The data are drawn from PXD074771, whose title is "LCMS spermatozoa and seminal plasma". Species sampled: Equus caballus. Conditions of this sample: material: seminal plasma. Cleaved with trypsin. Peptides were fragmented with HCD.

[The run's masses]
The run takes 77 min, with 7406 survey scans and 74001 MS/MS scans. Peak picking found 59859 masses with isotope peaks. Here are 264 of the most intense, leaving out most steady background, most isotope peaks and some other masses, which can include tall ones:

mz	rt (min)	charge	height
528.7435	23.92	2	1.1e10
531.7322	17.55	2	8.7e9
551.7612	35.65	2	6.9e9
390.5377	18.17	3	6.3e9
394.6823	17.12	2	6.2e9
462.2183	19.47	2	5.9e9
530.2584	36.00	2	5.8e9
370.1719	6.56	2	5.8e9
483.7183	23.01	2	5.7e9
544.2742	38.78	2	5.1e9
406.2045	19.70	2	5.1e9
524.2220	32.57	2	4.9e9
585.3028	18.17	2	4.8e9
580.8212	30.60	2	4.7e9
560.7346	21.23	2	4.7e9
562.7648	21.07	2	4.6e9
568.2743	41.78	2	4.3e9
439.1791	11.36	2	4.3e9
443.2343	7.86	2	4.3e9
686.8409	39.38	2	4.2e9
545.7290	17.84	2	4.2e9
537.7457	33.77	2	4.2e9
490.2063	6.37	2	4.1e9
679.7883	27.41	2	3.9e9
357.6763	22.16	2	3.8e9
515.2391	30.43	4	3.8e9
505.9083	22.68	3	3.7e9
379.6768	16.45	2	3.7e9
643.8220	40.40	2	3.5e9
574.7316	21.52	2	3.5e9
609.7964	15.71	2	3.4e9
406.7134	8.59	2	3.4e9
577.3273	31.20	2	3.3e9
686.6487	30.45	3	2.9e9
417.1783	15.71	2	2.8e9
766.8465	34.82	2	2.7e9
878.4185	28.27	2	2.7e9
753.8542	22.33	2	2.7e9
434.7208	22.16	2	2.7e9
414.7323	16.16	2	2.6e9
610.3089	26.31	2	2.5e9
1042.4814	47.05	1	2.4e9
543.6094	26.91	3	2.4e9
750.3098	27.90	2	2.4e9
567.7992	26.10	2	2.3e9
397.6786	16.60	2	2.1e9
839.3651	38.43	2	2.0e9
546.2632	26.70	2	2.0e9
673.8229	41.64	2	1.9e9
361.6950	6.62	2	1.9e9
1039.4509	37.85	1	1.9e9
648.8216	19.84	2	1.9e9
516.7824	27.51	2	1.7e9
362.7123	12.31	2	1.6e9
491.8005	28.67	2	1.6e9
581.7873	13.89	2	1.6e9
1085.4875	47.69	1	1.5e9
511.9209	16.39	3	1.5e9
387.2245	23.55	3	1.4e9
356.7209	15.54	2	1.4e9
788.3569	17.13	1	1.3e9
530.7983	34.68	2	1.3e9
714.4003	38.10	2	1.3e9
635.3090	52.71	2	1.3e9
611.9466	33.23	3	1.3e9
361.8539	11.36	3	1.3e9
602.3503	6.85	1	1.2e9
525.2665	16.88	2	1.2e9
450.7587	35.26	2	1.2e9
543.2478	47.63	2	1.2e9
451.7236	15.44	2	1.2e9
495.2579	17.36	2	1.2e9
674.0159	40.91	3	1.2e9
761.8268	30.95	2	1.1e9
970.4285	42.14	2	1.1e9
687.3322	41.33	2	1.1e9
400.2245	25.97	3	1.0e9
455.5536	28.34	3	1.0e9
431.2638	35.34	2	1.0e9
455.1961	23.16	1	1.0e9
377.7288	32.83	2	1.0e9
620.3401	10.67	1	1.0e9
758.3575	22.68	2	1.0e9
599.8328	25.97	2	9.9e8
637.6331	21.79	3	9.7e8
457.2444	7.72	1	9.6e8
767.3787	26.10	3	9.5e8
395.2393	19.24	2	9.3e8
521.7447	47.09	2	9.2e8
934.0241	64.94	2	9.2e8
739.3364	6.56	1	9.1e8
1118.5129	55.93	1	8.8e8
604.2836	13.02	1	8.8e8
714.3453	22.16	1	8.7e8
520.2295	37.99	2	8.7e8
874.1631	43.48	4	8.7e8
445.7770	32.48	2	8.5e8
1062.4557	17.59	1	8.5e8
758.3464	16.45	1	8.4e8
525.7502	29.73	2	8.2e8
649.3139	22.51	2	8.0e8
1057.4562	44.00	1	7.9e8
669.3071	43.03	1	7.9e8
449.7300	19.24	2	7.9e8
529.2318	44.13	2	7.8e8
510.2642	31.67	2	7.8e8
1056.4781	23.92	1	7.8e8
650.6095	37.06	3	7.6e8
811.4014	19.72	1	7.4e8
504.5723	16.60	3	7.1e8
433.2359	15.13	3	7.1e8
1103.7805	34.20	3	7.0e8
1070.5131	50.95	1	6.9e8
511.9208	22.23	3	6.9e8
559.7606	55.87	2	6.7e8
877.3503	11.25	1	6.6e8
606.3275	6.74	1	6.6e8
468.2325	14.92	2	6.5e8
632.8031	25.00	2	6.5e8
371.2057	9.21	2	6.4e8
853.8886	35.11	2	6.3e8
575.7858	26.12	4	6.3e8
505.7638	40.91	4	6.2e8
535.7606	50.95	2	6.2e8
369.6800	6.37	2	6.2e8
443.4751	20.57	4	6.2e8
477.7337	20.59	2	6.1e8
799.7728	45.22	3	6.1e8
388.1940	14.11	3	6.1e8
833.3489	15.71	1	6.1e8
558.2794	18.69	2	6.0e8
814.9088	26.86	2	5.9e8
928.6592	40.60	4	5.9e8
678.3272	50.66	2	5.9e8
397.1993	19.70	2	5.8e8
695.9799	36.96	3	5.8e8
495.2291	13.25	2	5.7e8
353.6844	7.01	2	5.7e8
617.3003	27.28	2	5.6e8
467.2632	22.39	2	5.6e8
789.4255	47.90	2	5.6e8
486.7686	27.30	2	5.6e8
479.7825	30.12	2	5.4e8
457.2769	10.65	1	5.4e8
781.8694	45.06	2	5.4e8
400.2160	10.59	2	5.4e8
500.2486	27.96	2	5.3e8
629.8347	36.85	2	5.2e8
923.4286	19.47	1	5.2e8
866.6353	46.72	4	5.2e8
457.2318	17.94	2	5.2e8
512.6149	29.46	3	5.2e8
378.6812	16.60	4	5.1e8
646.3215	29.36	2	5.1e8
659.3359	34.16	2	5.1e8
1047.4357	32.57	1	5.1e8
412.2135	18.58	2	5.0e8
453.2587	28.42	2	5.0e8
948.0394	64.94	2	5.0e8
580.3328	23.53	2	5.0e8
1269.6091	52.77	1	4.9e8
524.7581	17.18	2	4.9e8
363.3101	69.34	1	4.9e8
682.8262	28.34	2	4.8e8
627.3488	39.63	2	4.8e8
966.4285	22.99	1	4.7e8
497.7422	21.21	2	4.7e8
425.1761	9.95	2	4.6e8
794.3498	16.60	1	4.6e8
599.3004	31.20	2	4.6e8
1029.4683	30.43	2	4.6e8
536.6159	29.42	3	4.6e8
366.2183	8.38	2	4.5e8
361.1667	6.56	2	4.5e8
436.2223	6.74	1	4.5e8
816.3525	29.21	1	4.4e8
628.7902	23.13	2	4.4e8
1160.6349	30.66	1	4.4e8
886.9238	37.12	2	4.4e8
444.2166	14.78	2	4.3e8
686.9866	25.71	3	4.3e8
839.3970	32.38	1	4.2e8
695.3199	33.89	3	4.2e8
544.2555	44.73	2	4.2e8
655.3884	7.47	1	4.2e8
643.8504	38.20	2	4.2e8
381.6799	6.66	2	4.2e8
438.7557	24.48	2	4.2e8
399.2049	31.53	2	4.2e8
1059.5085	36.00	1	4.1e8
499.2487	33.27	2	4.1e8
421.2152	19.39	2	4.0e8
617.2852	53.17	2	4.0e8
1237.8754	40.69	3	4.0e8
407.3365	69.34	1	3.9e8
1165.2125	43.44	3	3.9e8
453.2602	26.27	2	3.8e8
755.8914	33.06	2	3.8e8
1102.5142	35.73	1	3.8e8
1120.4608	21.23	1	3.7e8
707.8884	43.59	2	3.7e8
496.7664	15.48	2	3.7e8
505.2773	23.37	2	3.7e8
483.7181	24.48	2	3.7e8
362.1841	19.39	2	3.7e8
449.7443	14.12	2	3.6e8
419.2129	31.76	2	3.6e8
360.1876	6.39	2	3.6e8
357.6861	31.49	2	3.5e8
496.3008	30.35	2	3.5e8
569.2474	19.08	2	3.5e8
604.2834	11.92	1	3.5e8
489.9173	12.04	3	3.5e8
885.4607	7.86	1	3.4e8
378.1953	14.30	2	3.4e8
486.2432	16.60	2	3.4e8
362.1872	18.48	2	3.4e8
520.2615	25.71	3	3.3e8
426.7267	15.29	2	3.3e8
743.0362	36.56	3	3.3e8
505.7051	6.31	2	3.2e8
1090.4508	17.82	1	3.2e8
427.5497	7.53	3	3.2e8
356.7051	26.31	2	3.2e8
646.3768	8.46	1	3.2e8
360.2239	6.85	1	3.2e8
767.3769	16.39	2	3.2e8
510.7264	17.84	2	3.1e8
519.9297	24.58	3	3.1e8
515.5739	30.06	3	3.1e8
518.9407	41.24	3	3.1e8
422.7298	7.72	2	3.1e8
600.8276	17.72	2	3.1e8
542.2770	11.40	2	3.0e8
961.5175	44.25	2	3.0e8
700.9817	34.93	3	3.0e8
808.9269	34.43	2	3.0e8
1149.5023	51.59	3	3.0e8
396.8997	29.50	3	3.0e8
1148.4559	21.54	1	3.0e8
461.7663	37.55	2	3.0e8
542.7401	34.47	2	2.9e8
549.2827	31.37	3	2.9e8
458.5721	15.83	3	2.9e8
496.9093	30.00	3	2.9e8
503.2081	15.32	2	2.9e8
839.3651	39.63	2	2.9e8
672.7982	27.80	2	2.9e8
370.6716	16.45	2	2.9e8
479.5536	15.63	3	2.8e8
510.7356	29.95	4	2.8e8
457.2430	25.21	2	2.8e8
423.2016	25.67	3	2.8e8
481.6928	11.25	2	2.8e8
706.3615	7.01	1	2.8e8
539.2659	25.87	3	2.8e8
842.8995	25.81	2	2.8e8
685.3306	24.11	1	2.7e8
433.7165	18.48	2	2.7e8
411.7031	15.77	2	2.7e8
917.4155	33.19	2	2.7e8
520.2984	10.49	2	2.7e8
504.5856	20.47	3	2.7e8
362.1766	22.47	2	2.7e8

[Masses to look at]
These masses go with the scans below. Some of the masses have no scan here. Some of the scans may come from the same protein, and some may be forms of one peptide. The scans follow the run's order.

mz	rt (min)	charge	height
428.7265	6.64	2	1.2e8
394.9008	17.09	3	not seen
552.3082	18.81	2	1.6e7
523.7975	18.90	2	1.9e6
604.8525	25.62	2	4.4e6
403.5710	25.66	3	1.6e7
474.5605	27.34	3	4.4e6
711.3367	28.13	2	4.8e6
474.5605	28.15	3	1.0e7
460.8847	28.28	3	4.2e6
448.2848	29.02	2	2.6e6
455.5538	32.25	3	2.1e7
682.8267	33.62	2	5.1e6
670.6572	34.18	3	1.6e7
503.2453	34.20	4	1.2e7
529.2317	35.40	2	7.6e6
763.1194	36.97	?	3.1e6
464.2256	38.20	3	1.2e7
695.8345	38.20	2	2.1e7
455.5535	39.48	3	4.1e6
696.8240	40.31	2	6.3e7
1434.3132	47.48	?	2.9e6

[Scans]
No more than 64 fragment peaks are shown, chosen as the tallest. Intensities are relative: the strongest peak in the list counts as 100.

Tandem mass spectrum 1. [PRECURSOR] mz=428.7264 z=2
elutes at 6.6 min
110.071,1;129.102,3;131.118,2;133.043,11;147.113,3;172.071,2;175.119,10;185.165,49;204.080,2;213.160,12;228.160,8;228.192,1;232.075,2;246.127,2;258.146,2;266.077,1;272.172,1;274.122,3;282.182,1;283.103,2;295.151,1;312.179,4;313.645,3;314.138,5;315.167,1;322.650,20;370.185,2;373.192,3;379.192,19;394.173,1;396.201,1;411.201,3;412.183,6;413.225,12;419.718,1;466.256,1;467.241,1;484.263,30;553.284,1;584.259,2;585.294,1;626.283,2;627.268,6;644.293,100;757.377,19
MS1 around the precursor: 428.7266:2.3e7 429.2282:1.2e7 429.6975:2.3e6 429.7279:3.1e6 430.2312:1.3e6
Identified fragments: y1 +R 175.12 | y2 +H 312.18 | y3 +T 413.23 | y4 +A 484.26 | y5 +C(+57.02) 644.29 | y5++ 322.65 | y6 +L 757.38 | y6++ 379.19 | b2 +VL 213.16 | b3 +C(+57.02) 373.19 | y2-NH3 295.15 | y3-NH3 396.20 | y4-H2O 466.26 | y4-NH3 467.24 | y5-H2O 626.28 | y5-NH3 627.27 | y5-H2O++ 313.65 | y5-NH3++ 314.14 | y6-H2O++ 370.19 | a2 185.17 | parent-H2O++ 419.72 | internal C(+57.02)A-CO 204.08 | internal C(+57.02)A 232.08 | internal LC(+57.02)-CO 246.13 | internal LC(+57.02) 274.12 | Imm-H 110.07 | Imm-C(cam) 133.04
Peptide: VLC(+57.02)ATHR
ID confidence: 99%

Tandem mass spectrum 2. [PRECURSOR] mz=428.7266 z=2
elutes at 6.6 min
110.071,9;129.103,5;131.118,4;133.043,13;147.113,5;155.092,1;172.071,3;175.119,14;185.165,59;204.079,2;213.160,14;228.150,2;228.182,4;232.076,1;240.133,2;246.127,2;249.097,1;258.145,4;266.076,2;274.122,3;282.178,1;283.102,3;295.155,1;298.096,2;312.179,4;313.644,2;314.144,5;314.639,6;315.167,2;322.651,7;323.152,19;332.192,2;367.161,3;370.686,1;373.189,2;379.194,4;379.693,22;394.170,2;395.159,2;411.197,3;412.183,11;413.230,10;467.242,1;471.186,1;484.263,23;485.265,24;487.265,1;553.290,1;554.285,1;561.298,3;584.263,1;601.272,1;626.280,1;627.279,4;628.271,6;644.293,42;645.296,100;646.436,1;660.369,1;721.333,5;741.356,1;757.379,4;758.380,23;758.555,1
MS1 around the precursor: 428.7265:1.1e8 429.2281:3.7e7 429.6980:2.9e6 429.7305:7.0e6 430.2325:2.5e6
Same precursor as scan 1 and at about the same time. Recurring here: that scan's y1, y2, y3, y4, y5, y5++, y6 and y6++.
Identified fragments: y1 +R 175.12 | y2 +H 312.18 | y3 +T 413.23 | y4 +A 484.26 | y5 +C(+57.02) 644.29 | y5++ 322.65 | y6 +L 757.38 | y6++ 379.19 | b2 +VL 213.16 | b3 +C(+57.02) 373.19 | y2-NH3 295.16 | y4-NH3 467.24 | y5-H2O 626.28 | y5-H2O++ 313.64 | a2 185.17 | Imm-H 110.07 | Imm-C(cam) 133.04
Peptide: VLC(+57.02)ATHR
ID confidence: 99%

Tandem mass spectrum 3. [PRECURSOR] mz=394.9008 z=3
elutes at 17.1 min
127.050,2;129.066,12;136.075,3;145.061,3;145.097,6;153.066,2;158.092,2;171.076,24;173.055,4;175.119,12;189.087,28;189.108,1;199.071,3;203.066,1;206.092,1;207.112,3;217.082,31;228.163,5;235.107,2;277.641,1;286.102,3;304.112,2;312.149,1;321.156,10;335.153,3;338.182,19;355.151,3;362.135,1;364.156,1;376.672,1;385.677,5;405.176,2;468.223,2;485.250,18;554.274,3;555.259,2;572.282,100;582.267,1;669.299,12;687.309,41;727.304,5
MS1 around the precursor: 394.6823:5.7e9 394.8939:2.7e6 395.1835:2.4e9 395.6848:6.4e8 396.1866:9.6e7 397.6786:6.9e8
Identified fragments: no assignments
Peptide: no confident match

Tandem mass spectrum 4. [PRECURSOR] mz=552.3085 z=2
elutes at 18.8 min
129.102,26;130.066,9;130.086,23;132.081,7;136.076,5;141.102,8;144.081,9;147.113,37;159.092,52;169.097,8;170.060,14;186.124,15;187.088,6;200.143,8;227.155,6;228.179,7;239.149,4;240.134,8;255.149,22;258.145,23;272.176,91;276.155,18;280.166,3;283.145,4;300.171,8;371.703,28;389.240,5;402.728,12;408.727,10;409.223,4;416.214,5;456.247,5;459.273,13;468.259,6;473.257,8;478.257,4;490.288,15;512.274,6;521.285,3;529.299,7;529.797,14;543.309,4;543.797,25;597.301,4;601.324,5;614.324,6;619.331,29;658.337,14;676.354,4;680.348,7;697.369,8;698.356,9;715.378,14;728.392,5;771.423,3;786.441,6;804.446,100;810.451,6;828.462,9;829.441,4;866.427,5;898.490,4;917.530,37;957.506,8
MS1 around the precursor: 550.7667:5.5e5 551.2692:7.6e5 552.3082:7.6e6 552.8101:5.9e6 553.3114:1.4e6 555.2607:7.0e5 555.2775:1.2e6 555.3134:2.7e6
Identified fragments: y1 +K 147.11 | y2 +E 276.16 | y3 +I 389.24 | y4 +T 490.29 | y5 +E 619.33 | y6 +K(+57.02) 804.45 | y6++ 402.73 | y7 +I 917.53 | y7++ 459.27 | b2 +WI 300.17 | b4 +K(+57.02)E 614.32 | b5 +T 715.38 | b6 +I 828.46 | b7 +E 957.51 | y1-H2O 129.10 | y1-NH3 130.09 | y2-H2O 258.15 | y4-NH3 473.26 | y5-H2O 601.32 | y6-H2O 786.44 | b3-NH3 468.26 | b4-NH3 597.30 | b5-H2O 697.37 | b5-NH3 698.36 | b6-H2O 810.45 | a2 272.18 | parent-H2O++ 543.31 | parent-NH3++ 543.80 | internal K(+57.02)ET 416.21 | internal IK(+57.02)ET 529.30 | Imm-W 159.09
Peptide: WIK(+57.02)ETIEK
ID confidence: 75%

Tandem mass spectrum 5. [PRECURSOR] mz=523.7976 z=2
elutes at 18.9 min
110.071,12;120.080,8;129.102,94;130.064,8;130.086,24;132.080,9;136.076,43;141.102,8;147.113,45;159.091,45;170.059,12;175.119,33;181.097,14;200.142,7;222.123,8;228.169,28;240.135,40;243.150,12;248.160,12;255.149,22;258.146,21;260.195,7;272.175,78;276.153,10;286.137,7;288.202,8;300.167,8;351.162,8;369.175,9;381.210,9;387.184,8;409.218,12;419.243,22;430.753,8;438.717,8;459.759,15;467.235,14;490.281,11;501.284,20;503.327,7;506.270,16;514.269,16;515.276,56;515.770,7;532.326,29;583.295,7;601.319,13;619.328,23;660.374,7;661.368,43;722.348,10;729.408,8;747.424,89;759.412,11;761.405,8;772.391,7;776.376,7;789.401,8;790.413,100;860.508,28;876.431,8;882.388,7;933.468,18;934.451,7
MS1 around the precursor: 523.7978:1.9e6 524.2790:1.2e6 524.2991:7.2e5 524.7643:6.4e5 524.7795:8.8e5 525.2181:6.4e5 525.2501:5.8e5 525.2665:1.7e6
Identified fragments: y1 +K 147.11 | y2 +E 276.15 | y4 +TI 490.28 | y5 +E 619.33 | y6 +K 747.42 | y7 +I 860.51 | y7++ 430.75 | b2 +WI 300.17 | y1-H2O 129.10 | y1-NH3 130.09 | y2-H2O 258.15 | y5-H2O 601.32 | y6-H2O 729.41 | a2 272.18 | parent-NH3++ 515.28 | Imm-W 159.09
Peptide: WIKETIEK
ID confidence: 99%

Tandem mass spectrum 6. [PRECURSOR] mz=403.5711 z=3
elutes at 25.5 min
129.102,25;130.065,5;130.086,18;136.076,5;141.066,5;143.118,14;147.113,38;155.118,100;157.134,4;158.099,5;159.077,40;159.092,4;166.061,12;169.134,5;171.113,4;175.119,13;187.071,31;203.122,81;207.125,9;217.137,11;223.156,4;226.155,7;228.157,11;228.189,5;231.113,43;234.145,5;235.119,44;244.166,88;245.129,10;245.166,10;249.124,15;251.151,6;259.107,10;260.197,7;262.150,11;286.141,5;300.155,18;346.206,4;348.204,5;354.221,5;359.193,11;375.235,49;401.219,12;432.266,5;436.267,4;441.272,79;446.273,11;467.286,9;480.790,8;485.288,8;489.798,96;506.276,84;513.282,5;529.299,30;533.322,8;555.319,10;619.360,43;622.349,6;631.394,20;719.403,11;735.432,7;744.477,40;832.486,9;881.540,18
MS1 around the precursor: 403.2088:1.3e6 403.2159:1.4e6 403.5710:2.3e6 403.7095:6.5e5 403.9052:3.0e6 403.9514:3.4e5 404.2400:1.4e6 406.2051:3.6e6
Identified fragments: y1 +K 147.11 | y2 +I 260.20 | y3 +W 446.27 | y4 +K(+57.02) 631.39 | y5 +L 744.48 | y6 +H 881.54 | y6++ 441.27 | y7++ +P 489.80 | y8++ +M 555.32 | b2 +VM 231.11 | y1-H2O 129.10 | y1-NH3 130.09 | a2 203.12 | internal PHL 348.20 | internal HLK(+57.02) 436.27 | internal LK(+57.02)W 485.29 | internal PHLK(+57.02) 533.32 | internal HLK(+57.02)W 622.35 | internal PHLK(+57.02)W 719.40 | internal PHLK(+57.02)WI 832.49 | Imm-W 159.09
Peptide: VMPHLK(+57.02)WIK
ID confidence: 90%

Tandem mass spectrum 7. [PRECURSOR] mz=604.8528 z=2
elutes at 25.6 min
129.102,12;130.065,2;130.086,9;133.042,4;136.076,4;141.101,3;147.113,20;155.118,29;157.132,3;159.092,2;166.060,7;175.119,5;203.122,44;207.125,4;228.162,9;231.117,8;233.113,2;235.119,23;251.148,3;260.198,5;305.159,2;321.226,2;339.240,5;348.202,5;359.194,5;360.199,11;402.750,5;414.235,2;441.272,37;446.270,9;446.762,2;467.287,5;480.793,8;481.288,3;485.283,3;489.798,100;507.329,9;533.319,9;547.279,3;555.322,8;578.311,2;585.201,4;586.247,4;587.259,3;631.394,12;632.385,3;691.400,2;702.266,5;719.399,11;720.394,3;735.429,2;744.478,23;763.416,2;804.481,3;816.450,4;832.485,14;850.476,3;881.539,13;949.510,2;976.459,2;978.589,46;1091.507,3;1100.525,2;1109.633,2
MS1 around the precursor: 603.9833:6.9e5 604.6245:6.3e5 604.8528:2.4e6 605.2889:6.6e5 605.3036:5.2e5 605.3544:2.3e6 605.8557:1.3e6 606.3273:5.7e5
Same neutral mass as scan 6, at another charge and at about the same time. Shared peaks include that scan's y1, y2, y4, y5, y6, y6++, y7++ and y8++.
Identified fragments: y1 +K 147.11 | y2 +I 260.20 | y4 +K(+57.02)W 631.39 | y5 +L 744.48 | y6 +H 881.54 | y6++ 441.27 | y7 +P 978.59 | y7++ 489.80 | y8 +M 1109.63 | y8++ 555.32 | b2 +VM 231.12 | b5 +PHL 578.31 | b7 +K(+57.02)W 949.51 | y1-H2O 129.10 | y1-NH3 130.09 | y7-NH3++ 481.29 | a2 203.12 | internal PH-CO 207.13 | internal PH 235.12 | internal HL 251.15 | internal PHL 348.20 | internal PHLK(+57.02) 533.32 | internal PHLK(+57.02)W 719.40 | internal PHLK(+57.02)WI 832.49 | Imm-W 159.09
Peptide: VMPHLK(+57.02)WIK
ID confidence: 75%

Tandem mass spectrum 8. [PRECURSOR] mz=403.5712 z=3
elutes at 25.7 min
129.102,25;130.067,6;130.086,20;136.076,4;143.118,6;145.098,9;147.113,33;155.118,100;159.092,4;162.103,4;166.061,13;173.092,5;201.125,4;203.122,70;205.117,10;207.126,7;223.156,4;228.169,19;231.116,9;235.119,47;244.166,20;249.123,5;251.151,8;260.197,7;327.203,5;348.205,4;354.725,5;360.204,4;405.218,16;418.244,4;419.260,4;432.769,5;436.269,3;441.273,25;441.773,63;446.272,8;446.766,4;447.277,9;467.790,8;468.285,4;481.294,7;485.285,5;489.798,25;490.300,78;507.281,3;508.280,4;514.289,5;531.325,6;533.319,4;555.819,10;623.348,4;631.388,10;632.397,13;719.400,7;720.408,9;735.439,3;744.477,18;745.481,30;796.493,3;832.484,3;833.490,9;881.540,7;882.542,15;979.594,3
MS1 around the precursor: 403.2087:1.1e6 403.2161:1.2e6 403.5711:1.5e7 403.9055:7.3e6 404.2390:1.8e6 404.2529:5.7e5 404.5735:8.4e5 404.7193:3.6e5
Same precursor as scan 6 and at about the same time. Shared peaks include scan 6's y1, y2, y3, y4, y5, y6, y6++ and y7++.
Identified fragments: y1 +K 147.11 | y2 +I 260.20 | y3 +W 446.27 | y4 +K(+57.02) 631.39 | y5 +L 744.48 | y6 +H 881.54 | y6++ 441.27 | y7++ +P 489.80 | b2 +VM 231.12 | y1-H2O 129.10 | y1-NH3 130.09 | a2 203.12 | internal PHL 348.21 | internal HLK(+57.02) 436.27 | internal LK(+57.02)W 485.29 | internal PHLK(+57.02) 533.32 | internal PHLK(+57.02)W 719.40 | internal PHLK(+57.02)WI 832.48 | Imm-W 159.09
Peptide: VMPHLK(+57.02)WIK
ID confidence: 90%

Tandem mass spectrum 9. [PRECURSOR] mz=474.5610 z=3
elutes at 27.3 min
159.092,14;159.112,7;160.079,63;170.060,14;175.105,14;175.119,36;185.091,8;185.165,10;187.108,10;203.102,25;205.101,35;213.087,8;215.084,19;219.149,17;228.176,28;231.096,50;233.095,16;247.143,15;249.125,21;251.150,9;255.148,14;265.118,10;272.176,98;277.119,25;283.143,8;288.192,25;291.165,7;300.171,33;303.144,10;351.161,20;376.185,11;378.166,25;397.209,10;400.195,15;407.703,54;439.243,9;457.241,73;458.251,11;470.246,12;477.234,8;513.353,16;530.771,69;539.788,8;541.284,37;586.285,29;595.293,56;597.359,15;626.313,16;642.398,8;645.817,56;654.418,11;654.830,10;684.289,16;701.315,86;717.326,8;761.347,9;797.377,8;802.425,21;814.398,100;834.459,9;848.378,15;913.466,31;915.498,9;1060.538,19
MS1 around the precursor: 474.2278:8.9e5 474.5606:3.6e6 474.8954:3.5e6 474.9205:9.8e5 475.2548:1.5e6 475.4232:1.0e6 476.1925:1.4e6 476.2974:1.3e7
Identified fragments: y1 +R 175.12 | y3 +TH(+57.02) 470.25 | y4 +A 541.28 | y5 +C(+57.02) 701.32 | y5++ 351.16 | y6 +L 814.40 | y6++ 407.70 | y7 +V 913.47 | y7++ 457.24 | y8 +F 1060.54 | y8++ 530.77 | y9++ +E 595.29 | y10++ +T 645.82 | b2 +MT 233.10 | y5-NH3 684.29 | y6-NH3 797.38 | y9-H2O++ 586.29 | b2-H2O 215.08 | a2 205.10 | internal TE-CO 203.10 | internal TE-H2O 213.09 | internal FV-CO 219.15 | internal TE 231.10 | internal FV 247.14 | internal EF-CO 249.13 | internal EF 277.12 | internal EFV 376.19 | internal TEF 378.17 | internal TEFV 477.23
Peptide: MTEFVLC(+57.02)ATH(+57.02)R
ID confidence: 75%

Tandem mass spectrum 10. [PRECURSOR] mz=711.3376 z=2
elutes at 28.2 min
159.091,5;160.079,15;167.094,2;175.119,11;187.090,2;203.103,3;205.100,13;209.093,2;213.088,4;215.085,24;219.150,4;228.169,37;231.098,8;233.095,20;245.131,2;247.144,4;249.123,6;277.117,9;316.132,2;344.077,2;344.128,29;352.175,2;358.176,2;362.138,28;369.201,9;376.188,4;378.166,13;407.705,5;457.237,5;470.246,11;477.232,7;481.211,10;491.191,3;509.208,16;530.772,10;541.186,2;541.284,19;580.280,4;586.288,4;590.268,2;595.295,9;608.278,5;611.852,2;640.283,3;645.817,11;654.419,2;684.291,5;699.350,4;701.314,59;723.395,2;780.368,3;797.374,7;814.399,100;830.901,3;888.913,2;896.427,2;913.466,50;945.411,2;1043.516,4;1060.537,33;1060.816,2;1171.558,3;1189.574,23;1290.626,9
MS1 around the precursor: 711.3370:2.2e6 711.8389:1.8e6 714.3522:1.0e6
Identified fragments: y1 +R 175.12 | y2 +H(+57.02) 369.20 | y3 +T 470.25 | y4 +A 541.28 | y5 +C(+57.02) 701.31 | y6 +L 814.40 | y6++ 407.71 | y7 +V 913.47 | y7++ 457.24 | y8 +F 1060.54 | y8++ 530.77 | y9 +E 1189.57 | y9++ 595.30 | y10 +T 1290.63 | y10++ 645.82 | b2 +MT 233.10 | b3 +E 362.14 | b4 +F 509.21 | b5 +V 608.28 | y2-NH3 352.18 | y5-NH3 684.29 | y6-NH3 797.37 | y8-NH3 1043.52 | y9-H2O 1171.56 | y9-H2O++ 586.29 | b2-H2O 215.09 | b3-H2O 344.13 | b4-H2O 491.19 | b5-H2O 590.27 | a2 205.10 | a4 481.21 | a5 580.28 | internal TE-CO 203.10 | internal TE-H2O 213.09 | internal FV-CO 219.15 | internal TE 231.10 | internal FV 247.14 | internal EF-CO 249.12 | internal EF 277.12 | internal EFV-H2O 358.18 | internal EFV 376.19 | internal TEF 378.17 | internal TEFV 477.23
Peptide: MTEFVLC(+57.02)ATH(+57.02)R
ID confidence: 90%

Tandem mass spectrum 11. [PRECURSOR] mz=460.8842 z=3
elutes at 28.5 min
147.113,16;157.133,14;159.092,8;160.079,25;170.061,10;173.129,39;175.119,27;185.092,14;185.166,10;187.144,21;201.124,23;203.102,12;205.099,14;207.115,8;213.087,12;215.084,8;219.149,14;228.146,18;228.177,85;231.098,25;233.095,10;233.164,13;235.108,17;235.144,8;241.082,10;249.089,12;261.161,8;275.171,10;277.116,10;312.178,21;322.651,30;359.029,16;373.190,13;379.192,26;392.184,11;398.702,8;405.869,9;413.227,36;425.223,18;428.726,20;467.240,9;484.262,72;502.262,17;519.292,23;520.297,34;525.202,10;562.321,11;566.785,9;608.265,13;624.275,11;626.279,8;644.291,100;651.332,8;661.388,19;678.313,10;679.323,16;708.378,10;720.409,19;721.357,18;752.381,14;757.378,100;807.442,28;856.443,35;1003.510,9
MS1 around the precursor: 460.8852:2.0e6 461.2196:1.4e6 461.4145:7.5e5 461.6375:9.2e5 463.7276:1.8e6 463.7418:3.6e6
Relative to scan 2, the neutral mass is about 524.19 Da heavier. The peaks in common include scan 2's y1, y2, y3, y4, y5, y5++, y6 and y6++.
Identified fragments: y1 +R 175.12 | y2 +H 312.18 | y3 +T 413.23 | y3++ 207.12 | y4 +A 484.26 | y5 +C(+57.02) 644.29 | y5++ 322.65 | y6 +L 757.38 | y6++ 379.19 | y7 +V 856.44 | y7++ 428.73 | y8 +F 1003.51 | y8++ 502.26 | y9++ +E 566.79 | b2 +M(+15.99)T 249.09 | b4 +EF 525.20 | b5 +V 624.28 | y4-NH3 467.24 | y5-H2O 626.28 | b2-CH4SO 185.09 | internal TE-CO 203.10 | internal TE-H2O 213.09 | internal TE 231.10 | internal EF 277.12 | internal VLC(+57.02) 373.19
Peptide: M(+15.99)TEFVLC(+57.02)ATHR
ID confidence: 99%

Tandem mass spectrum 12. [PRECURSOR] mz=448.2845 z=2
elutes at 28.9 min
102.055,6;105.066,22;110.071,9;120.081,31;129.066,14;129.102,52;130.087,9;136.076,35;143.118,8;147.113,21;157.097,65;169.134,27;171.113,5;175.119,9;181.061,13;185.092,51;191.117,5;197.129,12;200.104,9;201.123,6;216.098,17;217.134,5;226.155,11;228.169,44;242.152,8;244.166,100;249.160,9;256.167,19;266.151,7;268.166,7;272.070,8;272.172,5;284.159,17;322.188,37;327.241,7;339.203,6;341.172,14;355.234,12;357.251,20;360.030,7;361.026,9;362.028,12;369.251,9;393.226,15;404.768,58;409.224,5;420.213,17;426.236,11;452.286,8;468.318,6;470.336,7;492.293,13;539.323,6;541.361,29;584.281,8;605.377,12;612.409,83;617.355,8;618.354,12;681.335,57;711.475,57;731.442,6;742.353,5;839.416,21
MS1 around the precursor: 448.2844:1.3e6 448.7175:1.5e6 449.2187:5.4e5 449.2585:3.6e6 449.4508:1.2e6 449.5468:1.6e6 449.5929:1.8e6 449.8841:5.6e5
Identified fragments: y1 +K 147.11 | y2 +P 244.17 | y3 +L 357.25 | y4 +I 470.34 | y6 +AA 612.41 | y7 +V 711.48 | y8++ +P 404.77 | b2 +SP 185.09 | b3 +V 284.16 | b5 +AA 426.24 | b6 +I 539.32 | y1-H2O 129.10 | y1-NH3 130.09 | y2-H2O 226.16 | b3-H2O 266.15 | b8-H2O 731.44 | a2 157.10 | a3 256.17 | internal VA-CO 143.12 | internal PV-CO 169.13 | internal VA 171.11 | internal PV 197.13 | internal VAA 242.15 | internal PVA 268.17 | internal PVAA 339.20 | internal VAAI 355.23 | internal AAIL 369.25 | internal PVAAI 452.29
Peptide: SPVAAILPK
ID confidence: 99%

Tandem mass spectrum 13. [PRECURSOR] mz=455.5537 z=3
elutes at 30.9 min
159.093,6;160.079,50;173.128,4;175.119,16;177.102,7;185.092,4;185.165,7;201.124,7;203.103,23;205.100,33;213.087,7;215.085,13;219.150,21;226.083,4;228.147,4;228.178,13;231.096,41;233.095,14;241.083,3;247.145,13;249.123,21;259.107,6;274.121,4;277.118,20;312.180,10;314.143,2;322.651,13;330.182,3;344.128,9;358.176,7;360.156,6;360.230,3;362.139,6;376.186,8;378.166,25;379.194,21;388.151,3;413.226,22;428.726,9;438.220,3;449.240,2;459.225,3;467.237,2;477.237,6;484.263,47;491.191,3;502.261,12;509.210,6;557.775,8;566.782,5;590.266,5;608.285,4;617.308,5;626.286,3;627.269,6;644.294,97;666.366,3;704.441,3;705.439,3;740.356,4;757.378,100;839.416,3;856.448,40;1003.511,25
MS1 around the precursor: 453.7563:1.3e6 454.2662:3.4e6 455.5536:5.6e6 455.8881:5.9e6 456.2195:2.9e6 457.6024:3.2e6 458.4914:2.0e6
Relative to scan 10, this peptide measures about 57.02 Da lighter. Recurring here: scan 10's b2, b3, b4 and y1. Shifted by that mass: that scan's y2 to 312.18, y3 to 413.23, y4 to 484.26, y5 to 644.29, y6 to 757.38.
Identified fragments: y1 +R 175.12 | y2 +H 312.18 | y3 +T 413.23 | y4 +A 484.26 | y5 +C(+57.02) 644.29 | y5++ 322.65 | y6 +L 757.38 | y6++ 379.19 | y7 +V 856.45 | y7++ 428.73 | y8 +F 1003.51 | y8++ 502.26 | y9++ +E 566.78 | y10++ +T 617.31 | b2 +MT 233.10 | b3 +E 362.14 | b4 +F 509.21 | y4-NH3 467.24 | y5-H2O 626.29 | y5-NH3 627.27 | y5-NH3++ 314.14 | y6-NH3 740.36 | y7-NH3 839.42 | y9-H2O++ 557.78 | b2-H2O 215.09 | b3-H2O 344.13 | b4-H2O 491.19 | b5-H2O 590.27 | a2 205.10 | internal TE-CO 203.10 | internal TE-H2O 213.09 | internal FV-CO 219.15 | internal TE 231.10 | internal FV 247.15 | internal EF-CO 249.12 | internal EF-H2O 259.11 | internal LC(+57.02) 274.12 | internal EF 277.12 | internal EFV-H2O 358.18 | internal TEF-H2O 360.16 | internal FVL 360.23 | internal EFV 376.19 | internal TEF 378.17 | internal TEFV 477.24
Peptide: MTEFVLC(+57.02)ATHR
ID confidence: 99%

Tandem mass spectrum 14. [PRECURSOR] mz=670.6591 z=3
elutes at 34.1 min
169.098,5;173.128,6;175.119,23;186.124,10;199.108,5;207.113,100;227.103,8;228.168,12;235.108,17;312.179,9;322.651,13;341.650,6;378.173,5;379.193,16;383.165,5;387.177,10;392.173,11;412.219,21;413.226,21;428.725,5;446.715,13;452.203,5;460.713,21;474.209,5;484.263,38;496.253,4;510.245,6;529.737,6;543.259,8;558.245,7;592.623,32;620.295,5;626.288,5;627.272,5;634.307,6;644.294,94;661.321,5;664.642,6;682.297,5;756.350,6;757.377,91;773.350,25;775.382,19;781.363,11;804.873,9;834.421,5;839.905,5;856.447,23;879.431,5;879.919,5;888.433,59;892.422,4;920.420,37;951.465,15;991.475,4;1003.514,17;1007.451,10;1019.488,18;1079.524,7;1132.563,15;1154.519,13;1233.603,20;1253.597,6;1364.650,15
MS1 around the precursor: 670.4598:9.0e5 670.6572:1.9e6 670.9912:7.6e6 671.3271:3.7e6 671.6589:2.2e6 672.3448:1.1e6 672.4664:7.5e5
Relative to scan 13, this peptide measures about 645.32 Da heavier. Shared peaks include scan 13's y4, y5, y5++, y6, y6++, y7, y7++ and y8. Moved by the same mass: scan 13's b3 to 1007.45 (b8 here), b4 to 1154.52 (b9 here).
Identified fragments: y1 +R 175.12 | y2 +H 312.18 | y3 +T 413.23 | y4 +A 484.26 | y5 +C(+57.02) 644.29 | y5++ 322.65 | y6 +L 757.38 | y6++ 379.19 | y7 +V 856.45 | y7++ 428.73 | y8 +F 1003.51 | y9 +E 1132.56 | y10 +T 1233.60 | y11 +M 1364.65 | y12++ +K(+57.02) 775.38 | y13++ +E 839.91 | y14++ +P 888.43 | y14+++ 592.62 | b2 +AY 235.11 | b8 1007.45 | b9 +F 1154.52 | b10 +V 1253.60 | y5-H2O 626.29 | y5-NH3 627.27 | y14-H2O++ 879.43 | y14-NH3++ 879.92 | internal PE-CO 199.11 | internal PE 227.10 | internal PEK(+57.02) 412.22 | internal PEK(+57.02)M 543.26 | internal PEK(+57.02)MTE 773.35
Peptide: AYPEK(+57.02)MTEFVLC(+57.02)ATHR
ID confidence: 90%

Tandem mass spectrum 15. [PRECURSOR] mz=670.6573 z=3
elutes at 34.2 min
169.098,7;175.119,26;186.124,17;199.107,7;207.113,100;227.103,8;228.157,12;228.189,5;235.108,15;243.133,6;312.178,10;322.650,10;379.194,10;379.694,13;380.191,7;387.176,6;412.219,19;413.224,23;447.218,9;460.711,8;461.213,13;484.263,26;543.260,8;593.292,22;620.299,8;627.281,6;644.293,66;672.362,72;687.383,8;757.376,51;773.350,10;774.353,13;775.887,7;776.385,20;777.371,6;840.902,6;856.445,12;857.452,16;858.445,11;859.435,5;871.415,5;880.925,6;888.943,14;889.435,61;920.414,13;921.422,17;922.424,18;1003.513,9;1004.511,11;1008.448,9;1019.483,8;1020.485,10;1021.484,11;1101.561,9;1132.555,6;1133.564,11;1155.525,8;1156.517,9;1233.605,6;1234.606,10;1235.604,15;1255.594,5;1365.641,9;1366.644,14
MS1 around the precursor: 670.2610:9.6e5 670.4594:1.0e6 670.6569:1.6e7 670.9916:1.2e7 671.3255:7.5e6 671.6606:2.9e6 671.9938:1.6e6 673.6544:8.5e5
Same precursor as scan 14 and at about the same time. Shared peaks include scan 14's y5, y5++, y6, y6++, y7, y8, y9 and y10.
Identified fragments: y1 +R 175.12 | y2 +H 312.18 | y3 +T 413.22 | y4 +A 484.26 | y5 +C(+57.02) 644.29 | y5++ 322.65 | y6 +L 757.38 | y6++ 379.19 | y7 +V 856.45 | y8 +F 1003.51 | y9 +E 1132.56 | y10 +T 1233.61 | b2 +AY 235.11 | internal PEK(+57.02) 412.22 | internal PEK(+57.02)M 543.26 | internal PEK(+57.02)MTE 773.35 | y8 M+1 1004.51
Peptide: AYPEK(+57.02)MTEFVLC(+57.02)ATHR
ID confidence: 60%
Other candidates: AYPE(+57.02)KMTEFVLC(+57.02)ATHR - 5%; AYPEKM(+57.02)TEFVLC(+57.02)ATHR - 5%

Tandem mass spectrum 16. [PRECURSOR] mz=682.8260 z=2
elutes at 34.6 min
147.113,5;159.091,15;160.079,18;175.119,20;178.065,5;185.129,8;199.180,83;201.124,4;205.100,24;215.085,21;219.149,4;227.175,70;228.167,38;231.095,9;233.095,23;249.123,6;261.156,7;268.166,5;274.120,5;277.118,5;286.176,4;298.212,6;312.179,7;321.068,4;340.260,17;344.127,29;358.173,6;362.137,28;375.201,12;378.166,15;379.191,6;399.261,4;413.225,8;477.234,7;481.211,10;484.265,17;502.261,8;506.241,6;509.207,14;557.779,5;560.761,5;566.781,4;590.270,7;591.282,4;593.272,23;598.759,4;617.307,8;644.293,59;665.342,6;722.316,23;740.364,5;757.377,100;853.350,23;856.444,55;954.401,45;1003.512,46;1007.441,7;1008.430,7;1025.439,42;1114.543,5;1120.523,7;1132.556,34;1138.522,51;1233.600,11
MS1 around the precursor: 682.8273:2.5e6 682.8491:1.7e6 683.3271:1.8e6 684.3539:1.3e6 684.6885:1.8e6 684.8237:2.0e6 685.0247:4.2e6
Same neutral mass as scan 13, at another charge, but 4 min later. Recurring here: that scan's y5, y6, y6++, y7, y8, y8++, y9++ and y10++.
Identified fragments: y1 +R 175.12 | y2 +H 312.18 | y3 +T 413.23 | y4 +A 484.27 | y5 +C(+57.02) 644.29 | y6 +L 757.38 | y6++ 379.19 | y7 +V 856.44 | y8 +F 1003.51 | y8++ 502.26 | y9 +E 1132.56 | y9++ 566.78 | y10 +T 1233.60 | y10++ 617.31 | b2 +MT 233.10 | b3 +E 362.14 | b4 +F 509.21 | y9-H2O 1114.54 | y9-H2O++ 557.78 | b2-H2O 215.09 | b3-H2O 344.13 | b5-H2O 590.27 | a2 205.10 | a4 481.21 | internal EF-CO 249.12 | internal LC(+57.02) 274.12 | internal EF 277.12 | internal TEF 378.17 | internal TEFV 477.23
Peptide: MTEFVLC(+57.02)ATHR
ID confidence: 99%
Probable second peptide in the scan: LILATMESMNGGK, 2+, precursor 682.85. Ions: y1 147.11 | b2 227.18 | y3 261.16 | b3 340.26 | y4 375.20 | y5 506.24 | y6 593.27 | y7 722.32 | y8 853.35 | y9 954.40 | y10 1025.44 | y11 1138.52

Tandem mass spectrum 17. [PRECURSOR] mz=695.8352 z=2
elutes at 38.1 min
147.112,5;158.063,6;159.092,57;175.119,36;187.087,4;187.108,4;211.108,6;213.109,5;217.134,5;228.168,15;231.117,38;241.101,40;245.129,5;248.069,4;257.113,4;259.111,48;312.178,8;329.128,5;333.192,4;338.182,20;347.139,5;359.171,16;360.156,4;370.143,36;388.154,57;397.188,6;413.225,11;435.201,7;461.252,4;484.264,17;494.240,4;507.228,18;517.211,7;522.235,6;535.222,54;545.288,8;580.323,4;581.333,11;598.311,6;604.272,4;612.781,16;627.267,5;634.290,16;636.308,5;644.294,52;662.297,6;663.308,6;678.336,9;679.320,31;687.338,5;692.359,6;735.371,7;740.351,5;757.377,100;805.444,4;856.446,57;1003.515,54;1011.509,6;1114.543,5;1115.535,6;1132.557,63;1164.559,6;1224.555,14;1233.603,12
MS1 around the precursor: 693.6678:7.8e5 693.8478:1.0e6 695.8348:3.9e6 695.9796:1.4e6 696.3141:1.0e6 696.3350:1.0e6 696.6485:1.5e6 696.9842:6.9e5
Against scan 13, this peptide measures about 26.02 Da heavier. Shared peaks include that scan's y1, y2, y3, y4, y5, y6, y7 and y8. Shifted by that mass: scan 13's b2 to 259.11, b3 to 388.15, b4 to 535.22.
Identified fragments: y1 +R 175.12 | y2 +H 312.18 | y3 +T 413.23 | y4 +A 484.26 | y5 +C(+57.02) 644.29 | y6 +L 757.38 | y7 +V 856.45 | y8 +F 1003.52 | y9 +E 1132.56 | y10 +T 1233.60 | b1 +(+26.02)-M 158.06 | b2 +T 259.11 | b3 +E 388.15 | b4 +F 535.22 | b5 +V 634.29 | y5-NH3 627.27 | y6-NH3 740.35 | y9-H2O 1114.54 | y9-NH3 1115.54 | b2-H2O 241.10 | b3-H2O 370.14 | b4-H2O 517.21 | a2 231.12 | a3 360.16 | a4 507.23
Peptide: (+26.02)-MTEFVLC(+57.02)ATHR
ID confidence: 85%

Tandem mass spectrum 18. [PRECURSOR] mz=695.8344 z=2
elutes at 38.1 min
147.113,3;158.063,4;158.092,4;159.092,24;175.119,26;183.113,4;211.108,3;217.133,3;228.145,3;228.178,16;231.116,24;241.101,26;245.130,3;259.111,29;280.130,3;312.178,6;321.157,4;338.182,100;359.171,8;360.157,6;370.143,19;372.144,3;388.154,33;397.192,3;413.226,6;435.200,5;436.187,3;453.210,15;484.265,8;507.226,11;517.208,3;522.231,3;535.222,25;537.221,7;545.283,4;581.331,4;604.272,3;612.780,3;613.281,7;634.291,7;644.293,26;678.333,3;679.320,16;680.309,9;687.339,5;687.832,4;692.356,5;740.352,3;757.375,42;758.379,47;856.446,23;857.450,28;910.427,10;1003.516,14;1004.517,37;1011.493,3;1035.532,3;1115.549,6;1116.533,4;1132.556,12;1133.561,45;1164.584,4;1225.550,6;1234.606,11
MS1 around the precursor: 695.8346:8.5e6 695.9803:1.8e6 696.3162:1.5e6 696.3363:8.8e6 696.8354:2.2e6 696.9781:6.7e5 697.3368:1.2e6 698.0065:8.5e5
Same precursor as scan 17 and at about the same time. The peaks in common include scan 17's y2, y3, y4, y5, y6, y7, y8 and y9.
Identified fragments: y1 +R 175.12 | y2 +H 312.18 | y3 +T 413.23 | y4 +A 484.27 | y5 +C(+57.02) 644.29 | y6 +L 757.38 | y7 +V 856.45 | y8 +F 1003.52 | y9 +E 1132.56 | b1 +(+26.02)-M 158.06 | b2 +T 259.11 | b3 +E 388.15 | b4 +F 535.22 | b5 +V 634.29 | y1-NH3 158.09 | y6-NH3 740.35 | b2-H2O 241.10 | b3-H2O 370.14 | b4-H2O 517.21 | a2 231.12 | a3 360.16 | a4 507.23
Peptide: (+26.02)-MTEFVLC(+57.02)ATHR
ID confidence: 85%

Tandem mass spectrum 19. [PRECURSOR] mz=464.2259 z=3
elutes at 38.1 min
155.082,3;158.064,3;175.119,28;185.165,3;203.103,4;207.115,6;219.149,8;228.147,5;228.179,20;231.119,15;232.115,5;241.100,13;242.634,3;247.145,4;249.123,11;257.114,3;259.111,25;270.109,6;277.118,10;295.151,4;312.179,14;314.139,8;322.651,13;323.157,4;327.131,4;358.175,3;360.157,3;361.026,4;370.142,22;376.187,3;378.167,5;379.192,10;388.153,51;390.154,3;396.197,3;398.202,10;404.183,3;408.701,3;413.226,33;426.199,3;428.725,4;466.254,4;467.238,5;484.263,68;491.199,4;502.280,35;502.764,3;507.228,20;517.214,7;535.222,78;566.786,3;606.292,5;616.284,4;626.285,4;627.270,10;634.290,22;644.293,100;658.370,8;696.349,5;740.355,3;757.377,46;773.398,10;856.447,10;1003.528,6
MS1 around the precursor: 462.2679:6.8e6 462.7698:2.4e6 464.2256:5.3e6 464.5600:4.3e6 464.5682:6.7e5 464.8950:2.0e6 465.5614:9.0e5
The same neutral mass as scan 17, at another charge and at about the same time. Shared peaks include that scan's b5, y1, y2, y3, y4, y5, y6 and y7.
Identified fragments: y1 +R 175.12 | y2 +H 312.18 | y3 +T 413.23 | y3++ 207.12 | y4 +A 484.26 | y4++ 242.63 | y5 +C(+57.02) 644.29 | y5++ 322.65 | y6 +L 757.38 | y6++ 379.19 | y7 +V 856.45 | y7++ 428.73 | y9++ +EF 566.79 | b1 +(+26.02)-M 158.06 | b2 +T 259.11 | b3 +E 388.15 | b4 +F 535.22 | b5 +V 634.29 | y2-NH3 295.15 | y3-NH3 396.20 | y4-H2O 466.25 | y4-NH3 467.24 | y5-H2O 626.29 | y5-NH3 627.27 | y5-NH3++ 314.14 | y6-NH3 740.36 | b2-H2O 241.10 | b3-H2O 370.14 | b4-H2O 517.21 | b5-H2O 616.28 | a2 231.12 | a3 360.16 | a4 507.23 | a5 606.29 | internal FV-CO 219.15 | internal FV 247.15 | internal EF-CO 249.12 | internal EF 277.12 | internal EFV-H2O 358.18 | internal EFV 376.19 | internal TEF 378.17
Peptide: (+26.02)-MTEFVLC(+57.02)ATHR
ID confidence: 90%

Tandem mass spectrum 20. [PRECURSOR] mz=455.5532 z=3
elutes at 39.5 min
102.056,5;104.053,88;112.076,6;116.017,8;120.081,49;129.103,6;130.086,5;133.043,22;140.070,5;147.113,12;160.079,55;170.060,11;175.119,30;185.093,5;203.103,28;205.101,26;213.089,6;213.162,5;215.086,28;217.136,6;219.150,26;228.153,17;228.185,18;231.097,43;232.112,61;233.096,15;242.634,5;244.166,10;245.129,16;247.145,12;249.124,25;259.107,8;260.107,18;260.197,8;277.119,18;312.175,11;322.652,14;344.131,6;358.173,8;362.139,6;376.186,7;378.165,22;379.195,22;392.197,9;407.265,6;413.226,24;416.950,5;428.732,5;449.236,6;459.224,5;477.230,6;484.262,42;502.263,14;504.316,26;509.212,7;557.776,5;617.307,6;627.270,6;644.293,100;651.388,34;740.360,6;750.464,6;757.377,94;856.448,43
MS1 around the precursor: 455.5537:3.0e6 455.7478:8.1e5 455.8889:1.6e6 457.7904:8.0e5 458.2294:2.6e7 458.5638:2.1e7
Same neutral mass as scan 16, in a different charge state, but 5 min later. Shared peaks include scan 16's y3, y4, y5, y6, y6++, y7, y8++ and y10++.
Identified fragments: y1 +R 175.12 | y2 +H 312.18 | y3 +T 413.23 | y4 +A 484.26 | y4++ 242.63 | y5 +C(+57.02) 644.29 | y5++ 322.65 | y6 +L 757.38 | y6++ 379.20 | y7 +V 856.45 | y7++ 428.73 | y8++ +F 502.26 | y10++ +TE 617.31 | b2 +MT 233.10 | b3 +E 362.14 | b4 +F 509.21 | y5-NH3 627.27 | y6-NH3 740.36 | y9-H2O++ 557.78 | b2-H2O 215.09 | b3-H2O 344.13 | a2 205.10 | internal TE-CO 203.10 | internal TE-H2O 213.09 | internal VL 213.16 | internal FV-CO 219.15 | internal TE 231.10 | internal FV 247.15 | internal EF-CO 249.12 | internal EF-H2O 259.11 | internal EF 277.12 | internal EFV 376.19 | internal TEF 378.17 | Imm-E 102.06 | Imm-M 104.05 | Imm-F 120.08 | Imm-C(cam) 133.04
Peptide: MTEFVLC(+57.02)ATHR
ID confidence: 99%

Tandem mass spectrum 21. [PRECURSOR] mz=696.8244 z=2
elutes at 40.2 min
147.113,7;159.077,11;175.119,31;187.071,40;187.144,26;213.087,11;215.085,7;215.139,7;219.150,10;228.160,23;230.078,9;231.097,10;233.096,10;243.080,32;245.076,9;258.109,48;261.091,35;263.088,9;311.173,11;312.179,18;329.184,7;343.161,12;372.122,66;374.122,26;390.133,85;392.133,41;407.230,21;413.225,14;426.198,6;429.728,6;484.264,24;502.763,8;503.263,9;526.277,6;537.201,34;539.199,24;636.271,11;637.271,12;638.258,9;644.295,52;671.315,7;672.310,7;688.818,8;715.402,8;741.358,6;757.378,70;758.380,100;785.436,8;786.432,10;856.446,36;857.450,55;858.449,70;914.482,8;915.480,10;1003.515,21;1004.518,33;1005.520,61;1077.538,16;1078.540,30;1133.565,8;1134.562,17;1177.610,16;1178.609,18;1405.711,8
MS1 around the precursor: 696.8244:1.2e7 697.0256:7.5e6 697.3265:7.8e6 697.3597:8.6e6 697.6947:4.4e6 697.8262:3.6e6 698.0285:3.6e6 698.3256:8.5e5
Against scan 13, this peptide measures about 27.99 Da heavier. The peaks in common include scan 13's y1, y2, y3, y4, y5, y6, y7 and y8. Shifted by that mass: that scan's b2 to 261.09, b3 to 390.13, b4 to 537.20.
Identified fragments: y1 +R 175.12 | y2 +H 312.18 | y3 +T 413.23 | y4 +A 484.26 | y5 +C(+57.02) 644.30 | y6 +L 757.38 | y7 +V 856.45 | y8 +F 1003.52 | b2 +(+27.99)-MT 261.09 | b3 +E 390.13 | b4 +F 537.20 | b5 +V 636.27 | b2-H2O 243.08 | b3-H2O 372.12 | a2 233.10
Peptide: (+27.99)-MTEFVLC(+57.02)ATHR
ID confidence: 75%
Other candidates: MT(+27.99)EFVLC(+57.02)ATHR - 10%

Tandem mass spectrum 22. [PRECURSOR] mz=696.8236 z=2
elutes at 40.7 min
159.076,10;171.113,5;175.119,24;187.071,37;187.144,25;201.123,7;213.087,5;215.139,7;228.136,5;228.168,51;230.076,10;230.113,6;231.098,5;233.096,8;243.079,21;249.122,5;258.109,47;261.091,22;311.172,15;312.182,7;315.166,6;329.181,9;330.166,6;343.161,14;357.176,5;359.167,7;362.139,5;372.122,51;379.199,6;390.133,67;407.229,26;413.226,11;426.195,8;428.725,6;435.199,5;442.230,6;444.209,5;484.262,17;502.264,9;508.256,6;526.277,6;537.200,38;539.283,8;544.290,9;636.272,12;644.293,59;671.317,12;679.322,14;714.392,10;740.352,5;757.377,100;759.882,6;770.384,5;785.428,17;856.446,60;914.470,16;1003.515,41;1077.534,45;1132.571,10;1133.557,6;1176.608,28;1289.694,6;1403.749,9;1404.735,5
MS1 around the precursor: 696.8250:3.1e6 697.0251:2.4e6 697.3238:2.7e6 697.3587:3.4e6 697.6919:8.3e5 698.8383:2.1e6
Against scan 13, the neutral mass is about 27.99 Da heavier. Recurring here: that scan's y3, y4, y5, y6, y7, y7++, y8 and y8++. Moved by the same mass: scan 13's b2 to 261.09, b3 to 390.13, b4 to 537.20.
Identified fragments: y1 +R 175.12 | y2 +H 312.18 | y3 +T 413.23 | y4 +A 484.26 | y5 +C(+57.02) 644.29 | y6 +L 757.38 | y7 +V 856.45 | y7++ 428.73 | y8 +F 1003.52 | y8++ 502.26 | b2 +(+27.99)-MT 261.09 | b3 +E 390.13 | b4 +F 537.20 | b5 +V 636.27 | y6-NH3 740.35 | b2-H2O 243.08 | b3-H2O 372.12 | a2 233.10 | a3 362.14 | internal TE-H2O 213.09 | internal TE 231.10
Peptide: (+27.99)-MTEFVLC(+57.02)ATHR
ID confidence: 85%

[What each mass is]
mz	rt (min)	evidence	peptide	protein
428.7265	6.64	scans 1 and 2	VLC(+57.02)ATHR	KLK1E2
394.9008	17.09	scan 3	unlabelled	-
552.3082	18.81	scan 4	WIK(+57.02)ETIEK (uncertain)	KLK1E2, if the peptide is right
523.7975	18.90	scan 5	WIKETIEK	KLK1E2
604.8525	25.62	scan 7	VMPHLK(+57.02)WIK (uncertain)	KLK1E2, if the peptide is right
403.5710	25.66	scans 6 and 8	VMPHLK(+57.02)WIK	KLK1E2
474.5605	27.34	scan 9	MTEFVLC(+57.02)ATH(+57.02)R (uncertain)	KLK1E2, if the peptide is right
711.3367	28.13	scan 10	MTEFVLC(+57.02)ATH(+57.02)R	KLK1E2
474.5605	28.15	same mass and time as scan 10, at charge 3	MTEFVLC(+57.02)ATH(+57.02)R	KLK1E2
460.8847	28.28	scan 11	M(+15.99)TEFVLC(+57.02)ATHR	KLK1E2
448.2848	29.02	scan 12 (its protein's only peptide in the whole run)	SPVAAILPK	ENPP5 (rests on one peptide)
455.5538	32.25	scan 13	MTEFVLC(+57.02)ATHR	KLK1E2
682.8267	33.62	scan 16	MTEFVLC(+57.02)ATHR	KLK1E2
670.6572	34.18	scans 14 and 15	AYPEK(+57.02)MTEFVLC(+57.02)ATHR	KLK1E2
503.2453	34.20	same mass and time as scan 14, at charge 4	AYPEK(+57.02)MTEFVLC(+57.02)ATHR	KLK1E2
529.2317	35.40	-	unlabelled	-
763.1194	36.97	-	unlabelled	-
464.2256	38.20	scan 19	(+26.02)-MTEFVLC(+57.02)ATHR	KLK1E2
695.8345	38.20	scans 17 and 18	(+26.02)-MTEFVLC(+57.02)ATHR	KLK1E2
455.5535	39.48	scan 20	MTEFVLC(+57.02)ATHR	KLK1E2
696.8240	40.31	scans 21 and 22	(+27.99)-MTEFVLC(+57.02)ATHR	KLK1E2
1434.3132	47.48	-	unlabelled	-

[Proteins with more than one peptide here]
- Scans 1, 2, 5, 6, 8, 10, 11, 13, 14, 16, 17, 18, 19, 20, 21 and 22: 5 peptides of Kallikrein-1E2 (KLK1E2, Q6H321). These scans cover residues 187-202 and 246-259 of its 261 residues. Scans 4, 7, 9 and 15 may belong here too.